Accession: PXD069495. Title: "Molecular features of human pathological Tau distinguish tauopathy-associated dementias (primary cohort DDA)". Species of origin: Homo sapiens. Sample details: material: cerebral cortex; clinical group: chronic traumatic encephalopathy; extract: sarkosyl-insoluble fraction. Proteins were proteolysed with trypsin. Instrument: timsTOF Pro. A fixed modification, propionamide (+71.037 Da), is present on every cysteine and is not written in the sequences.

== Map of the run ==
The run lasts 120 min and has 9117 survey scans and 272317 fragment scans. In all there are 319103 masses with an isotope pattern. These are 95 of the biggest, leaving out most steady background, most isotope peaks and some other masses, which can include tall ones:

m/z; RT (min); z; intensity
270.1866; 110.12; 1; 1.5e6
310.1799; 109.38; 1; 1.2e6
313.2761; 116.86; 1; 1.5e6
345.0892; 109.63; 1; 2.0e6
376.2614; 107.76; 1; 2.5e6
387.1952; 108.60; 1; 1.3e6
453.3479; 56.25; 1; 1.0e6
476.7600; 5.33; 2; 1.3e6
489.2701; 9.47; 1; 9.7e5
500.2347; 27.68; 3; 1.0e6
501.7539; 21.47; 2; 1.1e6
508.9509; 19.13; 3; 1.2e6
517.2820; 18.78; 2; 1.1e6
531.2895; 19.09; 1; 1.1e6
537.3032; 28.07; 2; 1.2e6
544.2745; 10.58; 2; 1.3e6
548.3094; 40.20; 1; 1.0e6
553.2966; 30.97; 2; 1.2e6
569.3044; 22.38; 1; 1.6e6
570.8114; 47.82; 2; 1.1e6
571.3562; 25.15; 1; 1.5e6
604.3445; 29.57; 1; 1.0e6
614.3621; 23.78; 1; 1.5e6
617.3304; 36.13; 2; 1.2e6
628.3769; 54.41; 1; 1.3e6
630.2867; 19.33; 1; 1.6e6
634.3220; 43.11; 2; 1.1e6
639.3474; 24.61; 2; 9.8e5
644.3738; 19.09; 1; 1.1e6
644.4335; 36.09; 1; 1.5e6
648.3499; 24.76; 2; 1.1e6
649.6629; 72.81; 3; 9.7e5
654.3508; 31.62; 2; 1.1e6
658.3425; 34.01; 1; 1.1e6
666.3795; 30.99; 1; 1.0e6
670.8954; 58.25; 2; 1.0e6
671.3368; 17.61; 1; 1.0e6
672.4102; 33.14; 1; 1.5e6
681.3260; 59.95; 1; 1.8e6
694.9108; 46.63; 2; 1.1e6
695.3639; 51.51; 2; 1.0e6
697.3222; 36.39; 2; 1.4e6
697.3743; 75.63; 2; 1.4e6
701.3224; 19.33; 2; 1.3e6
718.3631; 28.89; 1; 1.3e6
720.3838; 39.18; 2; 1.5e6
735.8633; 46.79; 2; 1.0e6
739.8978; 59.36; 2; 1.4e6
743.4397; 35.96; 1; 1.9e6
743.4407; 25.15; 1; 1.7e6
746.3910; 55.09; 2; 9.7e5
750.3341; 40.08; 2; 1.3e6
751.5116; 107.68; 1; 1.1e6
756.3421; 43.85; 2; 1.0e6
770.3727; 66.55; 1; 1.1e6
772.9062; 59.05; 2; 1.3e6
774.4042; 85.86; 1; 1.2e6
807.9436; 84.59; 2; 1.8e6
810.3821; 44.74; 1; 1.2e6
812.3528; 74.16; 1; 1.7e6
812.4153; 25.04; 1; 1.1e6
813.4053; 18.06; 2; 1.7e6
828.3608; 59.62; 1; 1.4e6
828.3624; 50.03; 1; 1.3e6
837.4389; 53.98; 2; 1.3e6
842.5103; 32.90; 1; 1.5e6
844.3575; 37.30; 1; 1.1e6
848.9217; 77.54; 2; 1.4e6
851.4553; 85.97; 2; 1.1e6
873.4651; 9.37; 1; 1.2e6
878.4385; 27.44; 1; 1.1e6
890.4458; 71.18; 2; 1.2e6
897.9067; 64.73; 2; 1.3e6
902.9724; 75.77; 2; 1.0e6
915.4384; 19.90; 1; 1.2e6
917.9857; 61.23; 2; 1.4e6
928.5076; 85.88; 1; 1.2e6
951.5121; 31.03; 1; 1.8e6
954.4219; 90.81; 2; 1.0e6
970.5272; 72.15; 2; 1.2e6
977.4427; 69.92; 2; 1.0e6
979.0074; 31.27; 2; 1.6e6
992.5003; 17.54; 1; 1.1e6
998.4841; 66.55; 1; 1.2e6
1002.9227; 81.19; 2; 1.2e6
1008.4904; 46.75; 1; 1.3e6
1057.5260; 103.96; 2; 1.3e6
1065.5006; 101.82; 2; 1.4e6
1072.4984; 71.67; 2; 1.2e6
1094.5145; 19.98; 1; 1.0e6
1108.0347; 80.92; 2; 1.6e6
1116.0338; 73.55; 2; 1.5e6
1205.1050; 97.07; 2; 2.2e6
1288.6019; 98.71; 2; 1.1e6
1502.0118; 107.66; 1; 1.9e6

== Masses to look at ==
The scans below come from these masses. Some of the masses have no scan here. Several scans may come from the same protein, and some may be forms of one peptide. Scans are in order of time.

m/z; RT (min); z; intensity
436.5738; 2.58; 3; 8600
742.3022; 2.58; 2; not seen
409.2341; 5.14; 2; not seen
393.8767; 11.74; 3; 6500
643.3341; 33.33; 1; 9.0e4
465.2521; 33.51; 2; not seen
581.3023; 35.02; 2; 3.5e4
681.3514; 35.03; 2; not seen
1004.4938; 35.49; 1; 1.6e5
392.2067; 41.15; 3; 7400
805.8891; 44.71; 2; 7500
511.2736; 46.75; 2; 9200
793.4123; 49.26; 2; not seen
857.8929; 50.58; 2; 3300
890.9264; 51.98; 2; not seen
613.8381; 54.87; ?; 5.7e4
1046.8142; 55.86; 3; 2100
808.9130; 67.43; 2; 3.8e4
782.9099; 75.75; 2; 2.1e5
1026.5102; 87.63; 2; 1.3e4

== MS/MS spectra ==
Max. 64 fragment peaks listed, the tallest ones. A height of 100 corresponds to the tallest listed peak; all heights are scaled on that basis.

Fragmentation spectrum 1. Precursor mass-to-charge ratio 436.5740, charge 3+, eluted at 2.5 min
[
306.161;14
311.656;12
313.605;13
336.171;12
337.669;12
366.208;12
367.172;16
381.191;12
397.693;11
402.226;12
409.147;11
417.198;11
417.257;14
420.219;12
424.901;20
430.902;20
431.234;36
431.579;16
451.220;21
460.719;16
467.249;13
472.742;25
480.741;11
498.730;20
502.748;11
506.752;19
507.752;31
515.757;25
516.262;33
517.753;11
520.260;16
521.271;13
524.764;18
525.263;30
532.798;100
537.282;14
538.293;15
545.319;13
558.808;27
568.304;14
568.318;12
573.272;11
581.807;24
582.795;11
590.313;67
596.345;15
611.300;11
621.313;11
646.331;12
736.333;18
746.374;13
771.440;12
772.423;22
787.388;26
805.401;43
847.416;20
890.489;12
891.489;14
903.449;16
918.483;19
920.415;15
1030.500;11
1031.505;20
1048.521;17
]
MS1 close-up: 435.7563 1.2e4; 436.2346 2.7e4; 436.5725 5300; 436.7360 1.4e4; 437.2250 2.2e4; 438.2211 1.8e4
ID: KDHRPETPSIK (secure, 99%)
Protein: PH and SEC7 domain-containing protein 3 (PSD3, Q9NYI0)
Ion assignments:
* 771.44 = y7
* 532.80 = y9^2
* 590.31 = y10^2
* 381.19 = b3
* 537.28 = b4
* 1048.52 = b9
* 524.76 = b9^2
* 581.81 = y10-NH3^2
* 520.26 = b4-NH3
* 847.42 = b7-NH3
* 472.74 = b8-NH3^2
* 1030.50 = b9-H2O
* 1031.51 = b9-NH3
* 515.76 = b9-H2O^2
* 430.90 = prec-NH3^3
* 516.26 = b9-H2O^2 13C

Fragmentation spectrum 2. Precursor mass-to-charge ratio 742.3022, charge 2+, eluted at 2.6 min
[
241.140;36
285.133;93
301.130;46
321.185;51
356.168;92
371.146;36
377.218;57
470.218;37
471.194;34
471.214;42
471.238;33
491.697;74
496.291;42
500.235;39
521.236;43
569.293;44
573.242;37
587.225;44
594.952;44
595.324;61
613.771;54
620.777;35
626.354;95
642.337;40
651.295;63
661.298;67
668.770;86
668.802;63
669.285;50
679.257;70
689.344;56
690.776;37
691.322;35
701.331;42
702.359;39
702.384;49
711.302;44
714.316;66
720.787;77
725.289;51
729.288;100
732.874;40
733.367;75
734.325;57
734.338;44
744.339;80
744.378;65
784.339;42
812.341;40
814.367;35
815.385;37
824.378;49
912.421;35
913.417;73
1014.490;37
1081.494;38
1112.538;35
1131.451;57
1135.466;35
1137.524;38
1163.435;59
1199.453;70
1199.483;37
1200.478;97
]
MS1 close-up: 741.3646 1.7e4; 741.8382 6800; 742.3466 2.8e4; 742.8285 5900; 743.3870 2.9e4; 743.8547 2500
ID: FHADEEM(ox)EGTSSK (probable, 90%)
Protein: Phosphatidylinositol 3,4,5-trisphosphate-dependent Rac exchanger 1 protein (PREX1, Q8TCU6)
Ion assignments:
* 1199.48 = y11
* 668.77 = y12^2
* 285.13 = b2
* 356.17 = b3
* 471.19 = b4
* 729.29 = b6
* 1163.44 = b10
* 691.32 = y7-CH4SO

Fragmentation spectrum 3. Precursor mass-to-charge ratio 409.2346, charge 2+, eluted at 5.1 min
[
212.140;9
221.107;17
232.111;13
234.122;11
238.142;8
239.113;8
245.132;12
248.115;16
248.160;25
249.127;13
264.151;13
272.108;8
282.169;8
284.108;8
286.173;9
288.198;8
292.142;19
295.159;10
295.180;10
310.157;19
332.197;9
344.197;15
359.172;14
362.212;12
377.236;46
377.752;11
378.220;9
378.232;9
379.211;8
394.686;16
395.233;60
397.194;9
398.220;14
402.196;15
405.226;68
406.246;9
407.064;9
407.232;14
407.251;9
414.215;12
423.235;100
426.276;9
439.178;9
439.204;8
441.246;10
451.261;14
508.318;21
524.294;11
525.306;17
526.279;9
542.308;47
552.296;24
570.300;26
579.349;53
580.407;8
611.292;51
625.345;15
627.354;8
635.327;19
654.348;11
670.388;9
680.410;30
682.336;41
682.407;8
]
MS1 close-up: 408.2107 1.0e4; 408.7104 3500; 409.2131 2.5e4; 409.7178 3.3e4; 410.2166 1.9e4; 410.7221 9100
ID: HTALFTK (probable, 95%)
Protein: Phosphatidylinositol 3,4,5-trisphosphate-dependent Rac exchanger 1 protein (PREX1, Q8TCU6)
Ion assignments:
* 248.16 = y2
* 395.23 = y3
* 508.32 = y4
* 579.35 = y5
* 680.41 = y6
* 239.11 = b2
* 310.16 = b3
* 423.24 = b4
* 570.30 = b5
* 221.11 = b2-H2O
* 292.14 = b3-H2O
* 405.23 = b4-H2O
* 552.30 = b5-H2O
* 542.31 = a5
* 332.20 = int ALF

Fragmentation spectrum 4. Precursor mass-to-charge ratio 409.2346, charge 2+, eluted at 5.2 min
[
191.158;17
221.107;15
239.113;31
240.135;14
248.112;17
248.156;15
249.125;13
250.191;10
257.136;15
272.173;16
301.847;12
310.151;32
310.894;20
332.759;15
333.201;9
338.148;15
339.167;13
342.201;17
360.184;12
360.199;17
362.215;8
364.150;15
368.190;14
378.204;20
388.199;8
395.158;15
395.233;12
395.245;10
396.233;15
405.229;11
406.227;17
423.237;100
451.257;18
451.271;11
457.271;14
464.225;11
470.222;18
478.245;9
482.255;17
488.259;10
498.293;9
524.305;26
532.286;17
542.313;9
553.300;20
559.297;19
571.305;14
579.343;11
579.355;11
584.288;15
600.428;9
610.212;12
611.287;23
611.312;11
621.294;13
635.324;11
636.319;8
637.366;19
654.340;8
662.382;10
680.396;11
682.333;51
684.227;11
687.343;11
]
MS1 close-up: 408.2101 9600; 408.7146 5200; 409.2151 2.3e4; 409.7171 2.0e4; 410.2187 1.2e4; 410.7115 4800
Same precursor as scan 3 and at about the same time. Recurring here: scan 3's b2, b3, b4, y2, y3, y5 and y6.
ID: HTALFTK (probable, 90%)
Protein: Phosphatidylinositol 3,4,5-trisphosphate-dependent Rac exchanger 1 protein (PREX1, Q8TCU6)
Ion assignments:
* 248.16 = y2
* 395.23 = y3
* 579.36 = y5
* 680.40 = y6
* 239.11 = b2
* 310.15 = b3
* 423.24 = b4
* 378.20 = y3-NH3
* 662.38 = y6-H2O
* 221.11 = b2-H2O
* 405.23 = b4-H2O

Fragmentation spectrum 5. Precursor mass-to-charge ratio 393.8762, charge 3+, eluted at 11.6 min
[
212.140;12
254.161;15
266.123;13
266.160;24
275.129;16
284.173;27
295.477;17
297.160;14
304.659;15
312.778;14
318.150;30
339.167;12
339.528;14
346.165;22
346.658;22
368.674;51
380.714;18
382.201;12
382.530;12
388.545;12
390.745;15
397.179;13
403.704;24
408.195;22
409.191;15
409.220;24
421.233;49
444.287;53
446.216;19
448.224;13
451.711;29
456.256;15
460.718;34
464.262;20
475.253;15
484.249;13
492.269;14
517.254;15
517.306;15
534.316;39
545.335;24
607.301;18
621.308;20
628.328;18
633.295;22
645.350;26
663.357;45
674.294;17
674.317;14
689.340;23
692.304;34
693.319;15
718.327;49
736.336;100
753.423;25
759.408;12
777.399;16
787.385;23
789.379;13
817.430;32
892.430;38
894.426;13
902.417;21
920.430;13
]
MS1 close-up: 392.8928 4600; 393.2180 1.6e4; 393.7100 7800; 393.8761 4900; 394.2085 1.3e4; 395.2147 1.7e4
Against scan 1, the neutral mass is about 128.09 Da lighter. Moved by the same mass, divided by the ion's charge: scan 1's b4 to 409.19 (b3 here), b9 to 920.43 (b8 here), b9^2 to 460.72 (b8^2 here).
ID: DHRPETPSIK (secure, 99%)
Protein: PH and SEC7 domain-containing protein 3 (PSD3, Q9NYI0)
Ion assignments:
* 444.29 = y4
* 545.34 = y5
* 464.26 = y8^2
* 409.19 = b3
* 318.15 = b5^2
* 736.34 = b6
* 368.67 = b6^2
* 920.43 = b8
* 460.72 = b8^2
* 517.25 = b9^2
* 753.42 = y7-H2O
* 718.33 = b6-H2O
* 408.20 = b7-H2O^2
* 902.42 = b8-H2O
* 451.71 = b8-H2O^2
* 892.43 = a8

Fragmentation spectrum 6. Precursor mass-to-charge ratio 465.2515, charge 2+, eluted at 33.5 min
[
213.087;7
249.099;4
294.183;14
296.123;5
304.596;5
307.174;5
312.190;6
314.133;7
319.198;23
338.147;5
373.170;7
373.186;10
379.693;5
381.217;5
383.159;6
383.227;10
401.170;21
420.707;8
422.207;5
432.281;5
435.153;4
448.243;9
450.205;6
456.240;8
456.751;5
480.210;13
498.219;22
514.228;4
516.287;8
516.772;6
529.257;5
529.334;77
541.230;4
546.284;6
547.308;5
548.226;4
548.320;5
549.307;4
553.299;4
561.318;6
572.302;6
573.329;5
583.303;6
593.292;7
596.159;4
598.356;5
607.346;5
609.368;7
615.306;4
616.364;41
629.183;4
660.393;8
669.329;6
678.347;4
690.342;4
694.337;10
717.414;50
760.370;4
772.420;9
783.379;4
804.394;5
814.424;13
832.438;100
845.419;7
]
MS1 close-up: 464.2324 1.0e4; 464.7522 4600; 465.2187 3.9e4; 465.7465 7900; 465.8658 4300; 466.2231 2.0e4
ID: PDTSPITAK (secure, 99%)
Protein: PH and SEC7 domain-containing protein 3 (PSD3, Q9NYI0)
Ion assignments:
* 319.20 = y3
* 432.28 = y4
* 529.33 = y5
* 616.36 = y6
* 717.41 = y7
* 832.44 = y8
* 213.09 = b2
* 314.13 = b3
* 401.17 = b4
* 498.22 = b5
* 783.38 = b8
* 598.36 = y6-H2O
* 814.42 = y8-H2O
* 296.12 = b3-H2O
* 383.16 = b4-H2O
* 480.21 = b5-H2O
* 593.29 = b6-H2O
* 694.34 = b7-H2O
* 373.17 = a4
* 456.24 = prec-H2O^2
* 294.18 = int PIT-H2O
* 312.19 = int PIT
* 383.23 = int PITA

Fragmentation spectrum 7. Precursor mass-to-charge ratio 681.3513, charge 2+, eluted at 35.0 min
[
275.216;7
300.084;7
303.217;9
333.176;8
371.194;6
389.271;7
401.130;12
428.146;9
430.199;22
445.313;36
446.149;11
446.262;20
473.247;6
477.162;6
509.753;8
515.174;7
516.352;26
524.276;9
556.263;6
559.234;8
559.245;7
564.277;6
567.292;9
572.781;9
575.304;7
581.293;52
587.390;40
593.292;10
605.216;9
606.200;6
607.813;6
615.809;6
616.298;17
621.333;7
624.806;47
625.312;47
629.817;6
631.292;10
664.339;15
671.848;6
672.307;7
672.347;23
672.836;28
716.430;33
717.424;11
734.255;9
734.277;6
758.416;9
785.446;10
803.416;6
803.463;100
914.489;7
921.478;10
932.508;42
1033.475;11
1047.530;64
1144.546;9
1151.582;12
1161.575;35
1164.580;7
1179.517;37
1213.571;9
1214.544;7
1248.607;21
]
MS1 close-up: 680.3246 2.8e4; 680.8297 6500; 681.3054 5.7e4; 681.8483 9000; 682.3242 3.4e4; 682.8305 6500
ID: LSNDESEAAGLKK (secure, 99%)
Protein: PH and SEC7 domain-containing protein 3 (PSD3, Q9NYI0)
Ion assignments:
* 445.31 = y4
* 516.35 = y5
* 587.39 = y6
* 716.43 = y7
* 803.46 = y8
* 932.51 = y9
* 1047.53 = y10
* 524.28 = y10^2
* 1161.58 = y11
* 581.29 = y11^2
* 1248.61 = y12
* 624.81 = y12^2
* 430.20 = b4
* 559.23 = b5
* 785.45 = y8-H2O
* 914.49 = y9-H2O
* 1144.55 = y11-NH3
* 572.78 = y11-NH3^2
* 615.81 = y12-H2O^2
* 616.30 = y12-NH3^2
* 672.35 = prec-H2O^2
* 672.84 = prec-NH3^2
* 446.15 = int SNDE
* 625.31 = y12^2 13C

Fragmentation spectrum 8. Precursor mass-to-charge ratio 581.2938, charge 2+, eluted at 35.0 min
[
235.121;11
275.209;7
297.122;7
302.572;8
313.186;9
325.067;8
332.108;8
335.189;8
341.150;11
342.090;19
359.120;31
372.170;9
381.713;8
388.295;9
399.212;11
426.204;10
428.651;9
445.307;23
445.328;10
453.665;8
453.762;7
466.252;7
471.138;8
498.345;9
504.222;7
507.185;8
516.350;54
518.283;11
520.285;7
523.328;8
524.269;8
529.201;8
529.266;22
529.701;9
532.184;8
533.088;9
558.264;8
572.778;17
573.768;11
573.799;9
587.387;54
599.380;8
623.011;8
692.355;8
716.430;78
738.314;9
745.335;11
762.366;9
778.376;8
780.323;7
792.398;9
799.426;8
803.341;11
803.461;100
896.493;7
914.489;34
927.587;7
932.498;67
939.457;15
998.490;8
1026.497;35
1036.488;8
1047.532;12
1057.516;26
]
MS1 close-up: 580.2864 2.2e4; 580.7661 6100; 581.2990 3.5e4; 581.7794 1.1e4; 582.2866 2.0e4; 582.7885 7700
Against scan 7, this peptide measures about 200.12 Da lighter. The peaks in common include that scan's y5, y6, y7, y8, y9, y10 and y10^2. Shifted by that mass: that scan's b5 to 359.12 (b3 here).
ID: NDESEAAGLKK (secure, 99%)
Protein: PH and SEC7 domain-containing protein 3 (PSD3, Q9NYI0)
Ion assignments:
* 275.21 = y2
* 388.30 = y3
* 516.35 = y5
* 587.39 = y6
* 716.43 = y7
* 803.46 = y8
* 932.50 = y9
* 1047.53 = y10
* 524.27 = y10^2
* 359.12 = b3
* 914.49 = y9-H2O
* 342.09 = b3-NH3
* 572.78 = prec-NH3^2
* 313.19 = int AAGL
* 332.11 = int DES

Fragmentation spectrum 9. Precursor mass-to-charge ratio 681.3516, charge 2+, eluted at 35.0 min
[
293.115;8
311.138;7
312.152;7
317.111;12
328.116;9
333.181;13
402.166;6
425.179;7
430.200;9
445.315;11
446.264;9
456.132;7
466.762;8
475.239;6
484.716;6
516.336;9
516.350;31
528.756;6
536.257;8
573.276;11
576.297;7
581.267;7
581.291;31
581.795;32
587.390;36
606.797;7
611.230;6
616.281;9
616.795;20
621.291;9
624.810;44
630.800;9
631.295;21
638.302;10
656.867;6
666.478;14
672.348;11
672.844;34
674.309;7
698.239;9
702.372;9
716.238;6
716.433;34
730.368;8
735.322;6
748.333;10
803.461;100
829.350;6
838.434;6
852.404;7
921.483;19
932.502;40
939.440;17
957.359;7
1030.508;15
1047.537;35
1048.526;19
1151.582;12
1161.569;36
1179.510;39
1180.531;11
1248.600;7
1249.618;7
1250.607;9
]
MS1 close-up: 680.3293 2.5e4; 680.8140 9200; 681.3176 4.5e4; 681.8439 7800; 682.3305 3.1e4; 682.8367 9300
Same precursor as scan 7 and at about the same time. Recurring here: scan 7's y7, y8, y9, y10, y11, y11^2, y12 and y12^2.
ID: LSNDESEAAGLKK (secure, 99%)
Protein: PH and SEC7 domain-containing protein 3 (PSD3, Q9NYI0)
Ion assignments:
* 445.32 = y4
* 516.35 = y5
* 587.39 = y6
* 716.43 = y7
* 803.46 = y8
* 932.50 = y9
* 466.76 = y9^2
* 1047.54 = y10
* 1161.57 = y11
* 581.29 = y11^2
* 1248.60 = y12
* 624.81 = y12^2
* 430.20 = b4
* 1030.51 = y10-NH3
* 672.35 = prec-H2O^2
* 672.84 = prec-NH3^2
* 317.11 = int SND
* 581.80 = y11^2 13C

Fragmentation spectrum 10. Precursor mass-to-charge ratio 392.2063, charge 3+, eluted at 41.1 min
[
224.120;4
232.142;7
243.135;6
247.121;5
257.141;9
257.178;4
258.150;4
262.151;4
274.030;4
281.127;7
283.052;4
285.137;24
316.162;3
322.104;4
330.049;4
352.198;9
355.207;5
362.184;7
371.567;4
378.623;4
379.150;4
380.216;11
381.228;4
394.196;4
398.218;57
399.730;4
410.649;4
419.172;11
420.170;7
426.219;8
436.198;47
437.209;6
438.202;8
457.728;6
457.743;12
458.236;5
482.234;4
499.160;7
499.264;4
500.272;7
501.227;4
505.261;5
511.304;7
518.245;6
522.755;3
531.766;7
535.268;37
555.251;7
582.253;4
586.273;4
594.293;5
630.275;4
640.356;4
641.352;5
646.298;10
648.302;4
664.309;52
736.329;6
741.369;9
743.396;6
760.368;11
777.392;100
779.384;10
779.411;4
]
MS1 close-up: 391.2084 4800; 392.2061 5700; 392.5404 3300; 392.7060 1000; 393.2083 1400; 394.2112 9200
ID: IFHLEVCSR (secure, 99%)
Protein: Signal transducing adapter molecule 1 (STAM, Q92783) (or a close relative)
Ion assignments:
* 262.15 = y2
* 436.20 = y3
* 535.27 = y4
* 664.31 = y5
* 777.39 = y6
* 457.73 = y7^2
* 398.22 = b3
* 511.30 = b4
* 640.36 = b5
* 419.17 = y3-NH3
* 518.25 = y4-NH3
* 646.30 = y5-H2O
* 760.37 = y6-NH3
* 522.76 = y8-NH3^2
* 243.14 = int LE
* 257.14 = int FH-CO
* 285.14 = int FH

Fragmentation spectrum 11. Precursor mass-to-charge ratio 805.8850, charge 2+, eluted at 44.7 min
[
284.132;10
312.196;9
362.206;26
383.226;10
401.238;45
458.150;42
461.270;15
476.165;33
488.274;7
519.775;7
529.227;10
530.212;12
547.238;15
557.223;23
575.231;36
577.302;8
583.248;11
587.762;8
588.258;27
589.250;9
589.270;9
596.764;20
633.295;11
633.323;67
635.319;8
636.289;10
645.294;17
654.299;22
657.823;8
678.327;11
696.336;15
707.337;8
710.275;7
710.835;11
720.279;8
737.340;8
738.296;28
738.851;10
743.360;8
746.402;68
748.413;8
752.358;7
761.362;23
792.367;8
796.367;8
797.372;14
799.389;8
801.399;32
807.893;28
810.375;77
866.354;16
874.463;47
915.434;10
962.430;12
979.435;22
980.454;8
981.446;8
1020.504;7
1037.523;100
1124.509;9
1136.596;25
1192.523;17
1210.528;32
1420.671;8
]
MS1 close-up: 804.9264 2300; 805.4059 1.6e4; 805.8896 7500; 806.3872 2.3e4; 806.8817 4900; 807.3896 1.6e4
ID: SHSSPSLNPDTSPITA (secure, 99%)
Protein: PH and SEC7 domain-containing protein 3 (PSD3, Q9NYI0)
Ion assignments:
* 401.24 = y4
* 488.27 = y5
* 801.40 = y8
* 915.43 = y9
* 583.25 = b6
* 696.34 = b7
* 810.38 = b8
* 1210.53 = b12
* 654.30 = b13^2
* 1420.67 = b14
* 710.84 = b14^2
* 761.36 = b15^2
* 383.23 = y4-H2O
* 678.33 = b7-H2O
* 792.37 = b8-H2O
* 1192.52 = b12-H2O
* 596.76 = b12-H2O^2
* 645.29 = b13-H2O^2
* 752.36 = b15-H2O^2
* 284.13 = a3
* 797.37 = prec-NH3^2

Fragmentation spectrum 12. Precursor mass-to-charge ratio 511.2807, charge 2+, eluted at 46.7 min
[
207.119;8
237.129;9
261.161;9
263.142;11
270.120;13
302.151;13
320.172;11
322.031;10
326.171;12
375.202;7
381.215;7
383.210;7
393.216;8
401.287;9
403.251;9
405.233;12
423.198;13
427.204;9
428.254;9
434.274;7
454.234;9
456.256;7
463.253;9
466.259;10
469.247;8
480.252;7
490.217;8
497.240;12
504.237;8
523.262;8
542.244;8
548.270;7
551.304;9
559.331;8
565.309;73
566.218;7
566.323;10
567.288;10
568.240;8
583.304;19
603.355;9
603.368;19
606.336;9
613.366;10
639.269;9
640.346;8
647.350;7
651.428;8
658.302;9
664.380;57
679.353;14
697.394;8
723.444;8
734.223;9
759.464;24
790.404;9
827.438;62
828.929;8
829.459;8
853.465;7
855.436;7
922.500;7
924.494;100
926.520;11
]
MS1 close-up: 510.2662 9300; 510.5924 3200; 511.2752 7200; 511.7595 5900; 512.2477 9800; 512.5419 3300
ID: PPYVYAVGR (secure, 99%)
Protein: Phosphatidylinositol 3,4,5-trisphosphate-dependent Rac exchanger 1 protein (PREX1, Q8TCU6)
Ion assignments:
* 565.31 = y5
* 664.38 = y6
* 827.44 = y7
* 924.49 = y8
* 790.40 = b7
* 647.35 = y6-NH3
* 454.23 = y8-NH3^2
* 497.24 = int YVYA

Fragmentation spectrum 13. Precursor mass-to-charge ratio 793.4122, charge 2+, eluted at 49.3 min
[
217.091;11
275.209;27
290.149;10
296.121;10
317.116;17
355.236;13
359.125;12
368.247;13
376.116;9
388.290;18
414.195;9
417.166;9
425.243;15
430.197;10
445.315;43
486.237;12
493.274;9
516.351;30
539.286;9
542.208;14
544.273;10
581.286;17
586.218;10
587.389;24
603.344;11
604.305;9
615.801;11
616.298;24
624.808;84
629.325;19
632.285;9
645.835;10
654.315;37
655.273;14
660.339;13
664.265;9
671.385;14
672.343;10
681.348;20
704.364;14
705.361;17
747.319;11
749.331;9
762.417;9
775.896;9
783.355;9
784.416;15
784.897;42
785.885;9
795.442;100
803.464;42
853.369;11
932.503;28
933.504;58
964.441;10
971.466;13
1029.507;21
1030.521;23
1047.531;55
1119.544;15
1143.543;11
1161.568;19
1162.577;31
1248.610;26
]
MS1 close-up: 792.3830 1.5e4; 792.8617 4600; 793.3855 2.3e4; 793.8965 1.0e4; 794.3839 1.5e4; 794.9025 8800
Against scan 9, this peptide measures about 224.12 Da heavier. Shared peaks include that scan's y6, y8, y9, y10, y11, y11^2, y12 and y12^2. Shifted by that mass: scan 9's b4 to 654.32 (b6 here).
ID: (pyro)-ELLSNDESEAAGLKK (favoured, 70%)
Protein: PH and SEC7 domain-containing protein 3 (PSD3, Q9NYI0), if the peptide is right
Ion assignments:
* 275.21 = y2
* 388.29 = y3
* 445.32 = y4
* 516.35 = y5
* 587.39 = y6
* 803.46 = y8
* 932.50 = y9
* 1047.53 = y10
* 1161.57 = y11
* 581.29 = y11^2
* 1248.61 = y12
* 624.81 = y12^2
* 681.35 = y13^2
* 425.24 = b4
* 539.29 = b5
* 654.32 = b6
* 783.36 = b7
* 1029.51 = y10-H2O
* 1030.52 = y10-NH3
* 615.80 = y12-H2O^2
* 616.30 = y12-NH3^2
* 672.34 = y13-H2O^2
* 853.37 = b8-NH3
* 784.42 = prec-H2O^2
* 784.90 = prec-NH3^2
* 430.20 = int LSND

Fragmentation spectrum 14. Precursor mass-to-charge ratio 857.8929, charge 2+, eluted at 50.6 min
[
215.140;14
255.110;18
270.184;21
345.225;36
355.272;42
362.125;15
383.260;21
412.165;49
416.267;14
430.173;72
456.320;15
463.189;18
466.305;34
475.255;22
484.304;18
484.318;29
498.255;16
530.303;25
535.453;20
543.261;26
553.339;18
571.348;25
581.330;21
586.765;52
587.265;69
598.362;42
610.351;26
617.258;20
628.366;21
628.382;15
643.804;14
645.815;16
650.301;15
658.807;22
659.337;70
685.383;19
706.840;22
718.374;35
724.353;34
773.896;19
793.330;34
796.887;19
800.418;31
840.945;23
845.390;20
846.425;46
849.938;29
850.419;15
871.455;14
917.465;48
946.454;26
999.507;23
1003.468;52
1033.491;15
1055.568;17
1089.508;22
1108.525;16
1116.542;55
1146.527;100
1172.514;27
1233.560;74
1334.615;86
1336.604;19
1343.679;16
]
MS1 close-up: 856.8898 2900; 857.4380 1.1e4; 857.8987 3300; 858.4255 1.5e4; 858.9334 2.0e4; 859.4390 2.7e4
ID: EWNLPPNAPACM(ox)ER (uncertain, 60%)
Protein: Methylosome protein WDR77 (WDR77, Q9BQA1), if the peptide is right
Ion assignments:
* 793.33 = y6
* 1172.51 = y10
* 586.77 = y10^2
* 430.17 = b3
* 543.26 = b4
* 1108.53 = y10-CH4SO
* 412.17 = b3-H2O
* 587.27 = y10^2 13C

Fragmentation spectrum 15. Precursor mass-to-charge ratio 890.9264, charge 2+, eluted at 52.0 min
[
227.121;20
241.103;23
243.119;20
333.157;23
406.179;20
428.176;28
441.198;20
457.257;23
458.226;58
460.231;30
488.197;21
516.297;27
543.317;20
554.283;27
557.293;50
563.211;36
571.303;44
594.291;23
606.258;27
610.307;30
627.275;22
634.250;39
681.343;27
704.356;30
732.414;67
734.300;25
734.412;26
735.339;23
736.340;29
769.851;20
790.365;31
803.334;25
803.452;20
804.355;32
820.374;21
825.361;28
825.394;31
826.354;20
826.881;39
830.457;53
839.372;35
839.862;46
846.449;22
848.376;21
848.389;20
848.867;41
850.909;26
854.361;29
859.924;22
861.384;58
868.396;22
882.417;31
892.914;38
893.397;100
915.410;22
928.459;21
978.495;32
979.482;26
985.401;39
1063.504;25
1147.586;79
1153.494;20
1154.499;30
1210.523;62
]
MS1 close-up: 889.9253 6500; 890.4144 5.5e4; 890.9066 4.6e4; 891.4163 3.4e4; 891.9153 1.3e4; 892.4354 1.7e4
ID: GSEAM(ox)AAGLCAGQCILK (probable, 90%)
Protein: Phosphatidylinositol 3,4,5-trisphosphate-dependent Rac exchanger 1 protein (PREX1, Q8TCU6)
Ion assignments:
* 732.41 = y6
* 803.45 = y7
* 1147.59 = y10
* 563.21 = b6
* 634.25 = b7
* 804.36 = b9
* 428.18 = b5-CH4SO
* 627.28 = b8-CH4SO
* 606.26 = a7
* 882.42 = prec-NH3^2

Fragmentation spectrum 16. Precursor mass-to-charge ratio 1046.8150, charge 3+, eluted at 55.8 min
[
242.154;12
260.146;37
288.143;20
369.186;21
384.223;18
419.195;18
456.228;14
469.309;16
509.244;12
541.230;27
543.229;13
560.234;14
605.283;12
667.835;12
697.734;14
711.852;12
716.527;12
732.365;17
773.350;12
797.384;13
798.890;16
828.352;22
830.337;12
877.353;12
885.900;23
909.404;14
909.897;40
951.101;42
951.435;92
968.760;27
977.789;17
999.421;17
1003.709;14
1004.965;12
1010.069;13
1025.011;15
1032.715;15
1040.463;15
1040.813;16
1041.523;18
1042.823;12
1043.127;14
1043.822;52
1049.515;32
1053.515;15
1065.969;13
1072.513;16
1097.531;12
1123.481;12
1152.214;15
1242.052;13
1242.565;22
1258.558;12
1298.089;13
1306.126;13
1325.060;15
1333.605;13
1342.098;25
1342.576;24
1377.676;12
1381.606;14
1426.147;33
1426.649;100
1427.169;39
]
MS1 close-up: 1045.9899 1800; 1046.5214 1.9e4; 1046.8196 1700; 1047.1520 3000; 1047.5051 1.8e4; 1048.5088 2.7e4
ID: CLPAAEGDPQGQGLHDGSFGPASGTLGQEDR (uncertain, 60%)
Protein: Phosphatidylinositol 3,4,5-trisphosphate-dependent Rac exchanger 1 protein (PREX1, Q8TCU6), if the peptide is right
Ion assignments:
* 419.20 = y3
* 1242.05 = y25^2
* 1342.10 = y27^2
* 1426.15 = y29^2
* 951.10 = y29^3
* 288.14 = b2
* 456.23 = b4
* 828.35 = b8
* 773.35 = b15^2
* 1298.09 = y26-NH3^2
* 1333.61 = y27-NH3^2
* 1123.48 = b23-H2O^2
* 260.15 = a2
* 1040.81 = prec-H2O^3
* 951.44 = y29^3 13C
* 1426.65 = y29^2 13C

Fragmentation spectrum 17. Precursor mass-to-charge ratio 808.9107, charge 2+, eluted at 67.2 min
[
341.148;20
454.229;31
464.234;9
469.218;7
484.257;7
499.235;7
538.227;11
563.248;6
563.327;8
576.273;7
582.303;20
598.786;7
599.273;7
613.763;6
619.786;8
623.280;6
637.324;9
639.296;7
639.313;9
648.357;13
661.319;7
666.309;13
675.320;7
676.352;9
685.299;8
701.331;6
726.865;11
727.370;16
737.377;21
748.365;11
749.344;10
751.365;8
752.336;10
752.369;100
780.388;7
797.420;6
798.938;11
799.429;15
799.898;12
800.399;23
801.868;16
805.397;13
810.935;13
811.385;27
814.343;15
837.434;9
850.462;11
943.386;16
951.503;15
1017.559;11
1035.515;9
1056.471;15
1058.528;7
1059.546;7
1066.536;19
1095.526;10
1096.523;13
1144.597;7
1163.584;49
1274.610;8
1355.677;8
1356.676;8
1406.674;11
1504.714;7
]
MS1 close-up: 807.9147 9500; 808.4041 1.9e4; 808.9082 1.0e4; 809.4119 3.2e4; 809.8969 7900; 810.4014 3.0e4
ID: IPDQPDTLCFQIR (secure, 99%)
Protein: Phosphatidylinositol 3,4,5-trisphosphate-dependent Rac exchanger 1 protein (PREX1, Q8TCU6)
Ion assignments:
* 563.33 = y4
* 737.38 = y5
* 850.46 = y6
* 951.50 = y7
* 1066.54 = y8
* 1163.58 = y9
* 582.30 = y9^2
* 1406.67 = y11
* 752.37 = y12^2
* 454.23 = b4
* 666.31 = b6
* 1274.61 = y10-NH3
* 637.32 = y10-H2O^2
* 749.34 = b7-H2O
* 799.90 = prec-H2O^2
* 800.40 = prec-NH3^2
* 341.15 = int PDQ

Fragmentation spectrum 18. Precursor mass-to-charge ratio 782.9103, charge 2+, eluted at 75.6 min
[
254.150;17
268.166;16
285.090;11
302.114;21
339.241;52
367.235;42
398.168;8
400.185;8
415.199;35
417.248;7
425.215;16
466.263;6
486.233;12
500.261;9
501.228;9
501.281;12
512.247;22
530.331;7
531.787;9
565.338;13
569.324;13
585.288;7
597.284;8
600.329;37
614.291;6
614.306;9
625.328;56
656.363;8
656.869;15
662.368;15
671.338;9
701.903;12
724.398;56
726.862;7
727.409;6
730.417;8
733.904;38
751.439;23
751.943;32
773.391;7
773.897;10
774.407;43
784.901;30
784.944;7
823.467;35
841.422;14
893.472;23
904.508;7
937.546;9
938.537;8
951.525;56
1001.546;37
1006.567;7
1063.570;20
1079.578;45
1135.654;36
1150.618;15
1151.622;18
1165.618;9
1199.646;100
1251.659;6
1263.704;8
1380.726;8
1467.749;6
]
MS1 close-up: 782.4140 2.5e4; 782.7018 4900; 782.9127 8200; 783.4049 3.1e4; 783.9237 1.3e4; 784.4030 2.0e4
ID: WDLAQQVVLSSYR (secure, 99%)
Protein: Methylosome protein WDR77 (WDR77, Q9BQA1)
Ion assignments:
* 425.22 = y3
* 512.25 = y4
* 625.33 = y5
* 724.40 = y6
* 823.47 = y7
* 951.53 = y8
* 1079.58 = y9
* 1150.62 = y10
* 1263.70 = y11
* 302.11 = b2
* 415.20 = b3
* 486.23 = b4
* 614.29 = b5
* 841.42 = b7
* 531.79 = y9-NH3^2
* 773.90 = prec-H2O^2
* 774.41 = prec-NH3^2
* 1151.62 = y10 13C

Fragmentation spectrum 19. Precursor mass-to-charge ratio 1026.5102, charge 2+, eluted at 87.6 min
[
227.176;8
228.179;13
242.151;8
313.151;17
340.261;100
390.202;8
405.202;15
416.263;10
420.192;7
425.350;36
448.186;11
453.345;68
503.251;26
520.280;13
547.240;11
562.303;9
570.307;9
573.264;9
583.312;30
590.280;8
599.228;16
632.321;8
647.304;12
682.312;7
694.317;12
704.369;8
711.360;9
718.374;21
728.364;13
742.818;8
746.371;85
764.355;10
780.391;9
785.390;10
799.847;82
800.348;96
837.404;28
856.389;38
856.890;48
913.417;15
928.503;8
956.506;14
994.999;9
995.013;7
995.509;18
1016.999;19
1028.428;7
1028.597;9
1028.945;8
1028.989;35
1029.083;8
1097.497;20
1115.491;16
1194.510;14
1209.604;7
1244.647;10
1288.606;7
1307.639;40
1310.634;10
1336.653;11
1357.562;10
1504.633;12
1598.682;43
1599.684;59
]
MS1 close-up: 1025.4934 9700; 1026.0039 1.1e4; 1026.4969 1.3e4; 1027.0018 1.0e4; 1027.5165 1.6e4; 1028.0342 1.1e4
ID: LLILPQ(deam)EEDYGFDIEEK (favoured, 70%) or LLILPQEEDYGFDIEEK at M+1 (outside chance, 10%)
Protein: Phosphatidylinositol 3,4,5-trisphosphate-dependent Rac exchanger 1 protein (PREX1, Q8TCU6)
Ion assignments (best match):
* 405.20 = y3
* 780.39 = y6
* 837.40 = y7
* 1115.49 = y9
* 1599.68 = y13
* 800.35 = y13^2
* 856.89 = y14^2
* 913.42 = y15^2
* 227.18 = b2
* 340.26 = b3
* 453.35 = b4
* 1097.50 = y9-H2O
* 742.82 = y12-H2O^2
* 425.35 = a4

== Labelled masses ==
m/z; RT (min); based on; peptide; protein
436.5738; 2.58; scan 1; KDHRPETPSIK; PSD3
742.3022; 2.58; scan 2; FHADEEM(ox)EGTSSK; PREX1
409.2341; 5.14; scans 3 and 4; HTALFTK; PREX1
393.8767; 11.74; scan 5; DHRPETPSIK; PSD3
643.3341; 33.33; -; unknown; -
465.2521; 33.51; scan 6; PDTSPITAK; PSD3
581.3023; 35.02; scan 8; NDESEAAGLKK; PSD3
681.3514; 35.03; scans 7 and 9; LSNDESEAAGLKK; PSD3
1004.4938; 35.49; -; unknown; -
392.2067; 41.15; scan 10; IFHLEVCSR; STAM (or a close relative)
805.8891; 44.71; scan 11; SHSSPSLNPDTSPITA; PSD3
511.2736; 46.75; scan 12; PPYVYAVGR; PREX1
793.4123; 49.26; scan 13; (pyro)-ELLSNDESEAAGLKK (uncertain); PSD3, if the peptide is right
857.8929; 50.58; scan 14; EWNLPPNAPACM(ox)ER (uncertain); WDR77, if the peptide is right
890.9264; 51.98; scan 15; GSEAM(ox)AAGLCAGQCILK; PREX1
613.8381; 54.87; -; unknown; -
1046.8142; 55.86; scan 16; CLPAAEGDPQGQGLHDGSFGPASGTLGQEDR (uncertain); PREX1, if the peptide is right
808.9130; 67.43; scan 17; IPDQPDTLCFQIR; PREX1
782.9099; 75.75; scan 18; WDLAQQVVLSSYR; WDR77
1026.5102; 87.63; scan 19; LLILPQ(deam)EEDYGFDIEEK (uncertain); PREX1

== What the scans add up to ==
- Scans 1, 5, 6, 7, 8, 9 and 11: 6 peptides of PH and SEC7 domain-containing protein 3 (PSD3, Q9NYI0). These scans cover residues 996-1025 and 1034-1044 of its 1048 residues. Scan 13 may belong here too.
- Scans 2, 3, 4, 12, 15, 17 and 19: 6 peptides of Phosphatidylinositol 3,4,5-trisphosphate-dependent Rac exchanger 1 protein (PREX1, Q8TCU6). These scans cover residues 595-607, 626-642, 712-724, 728-753 and 1464-1470 of its 1659 residues. Scan 16 may belong here too.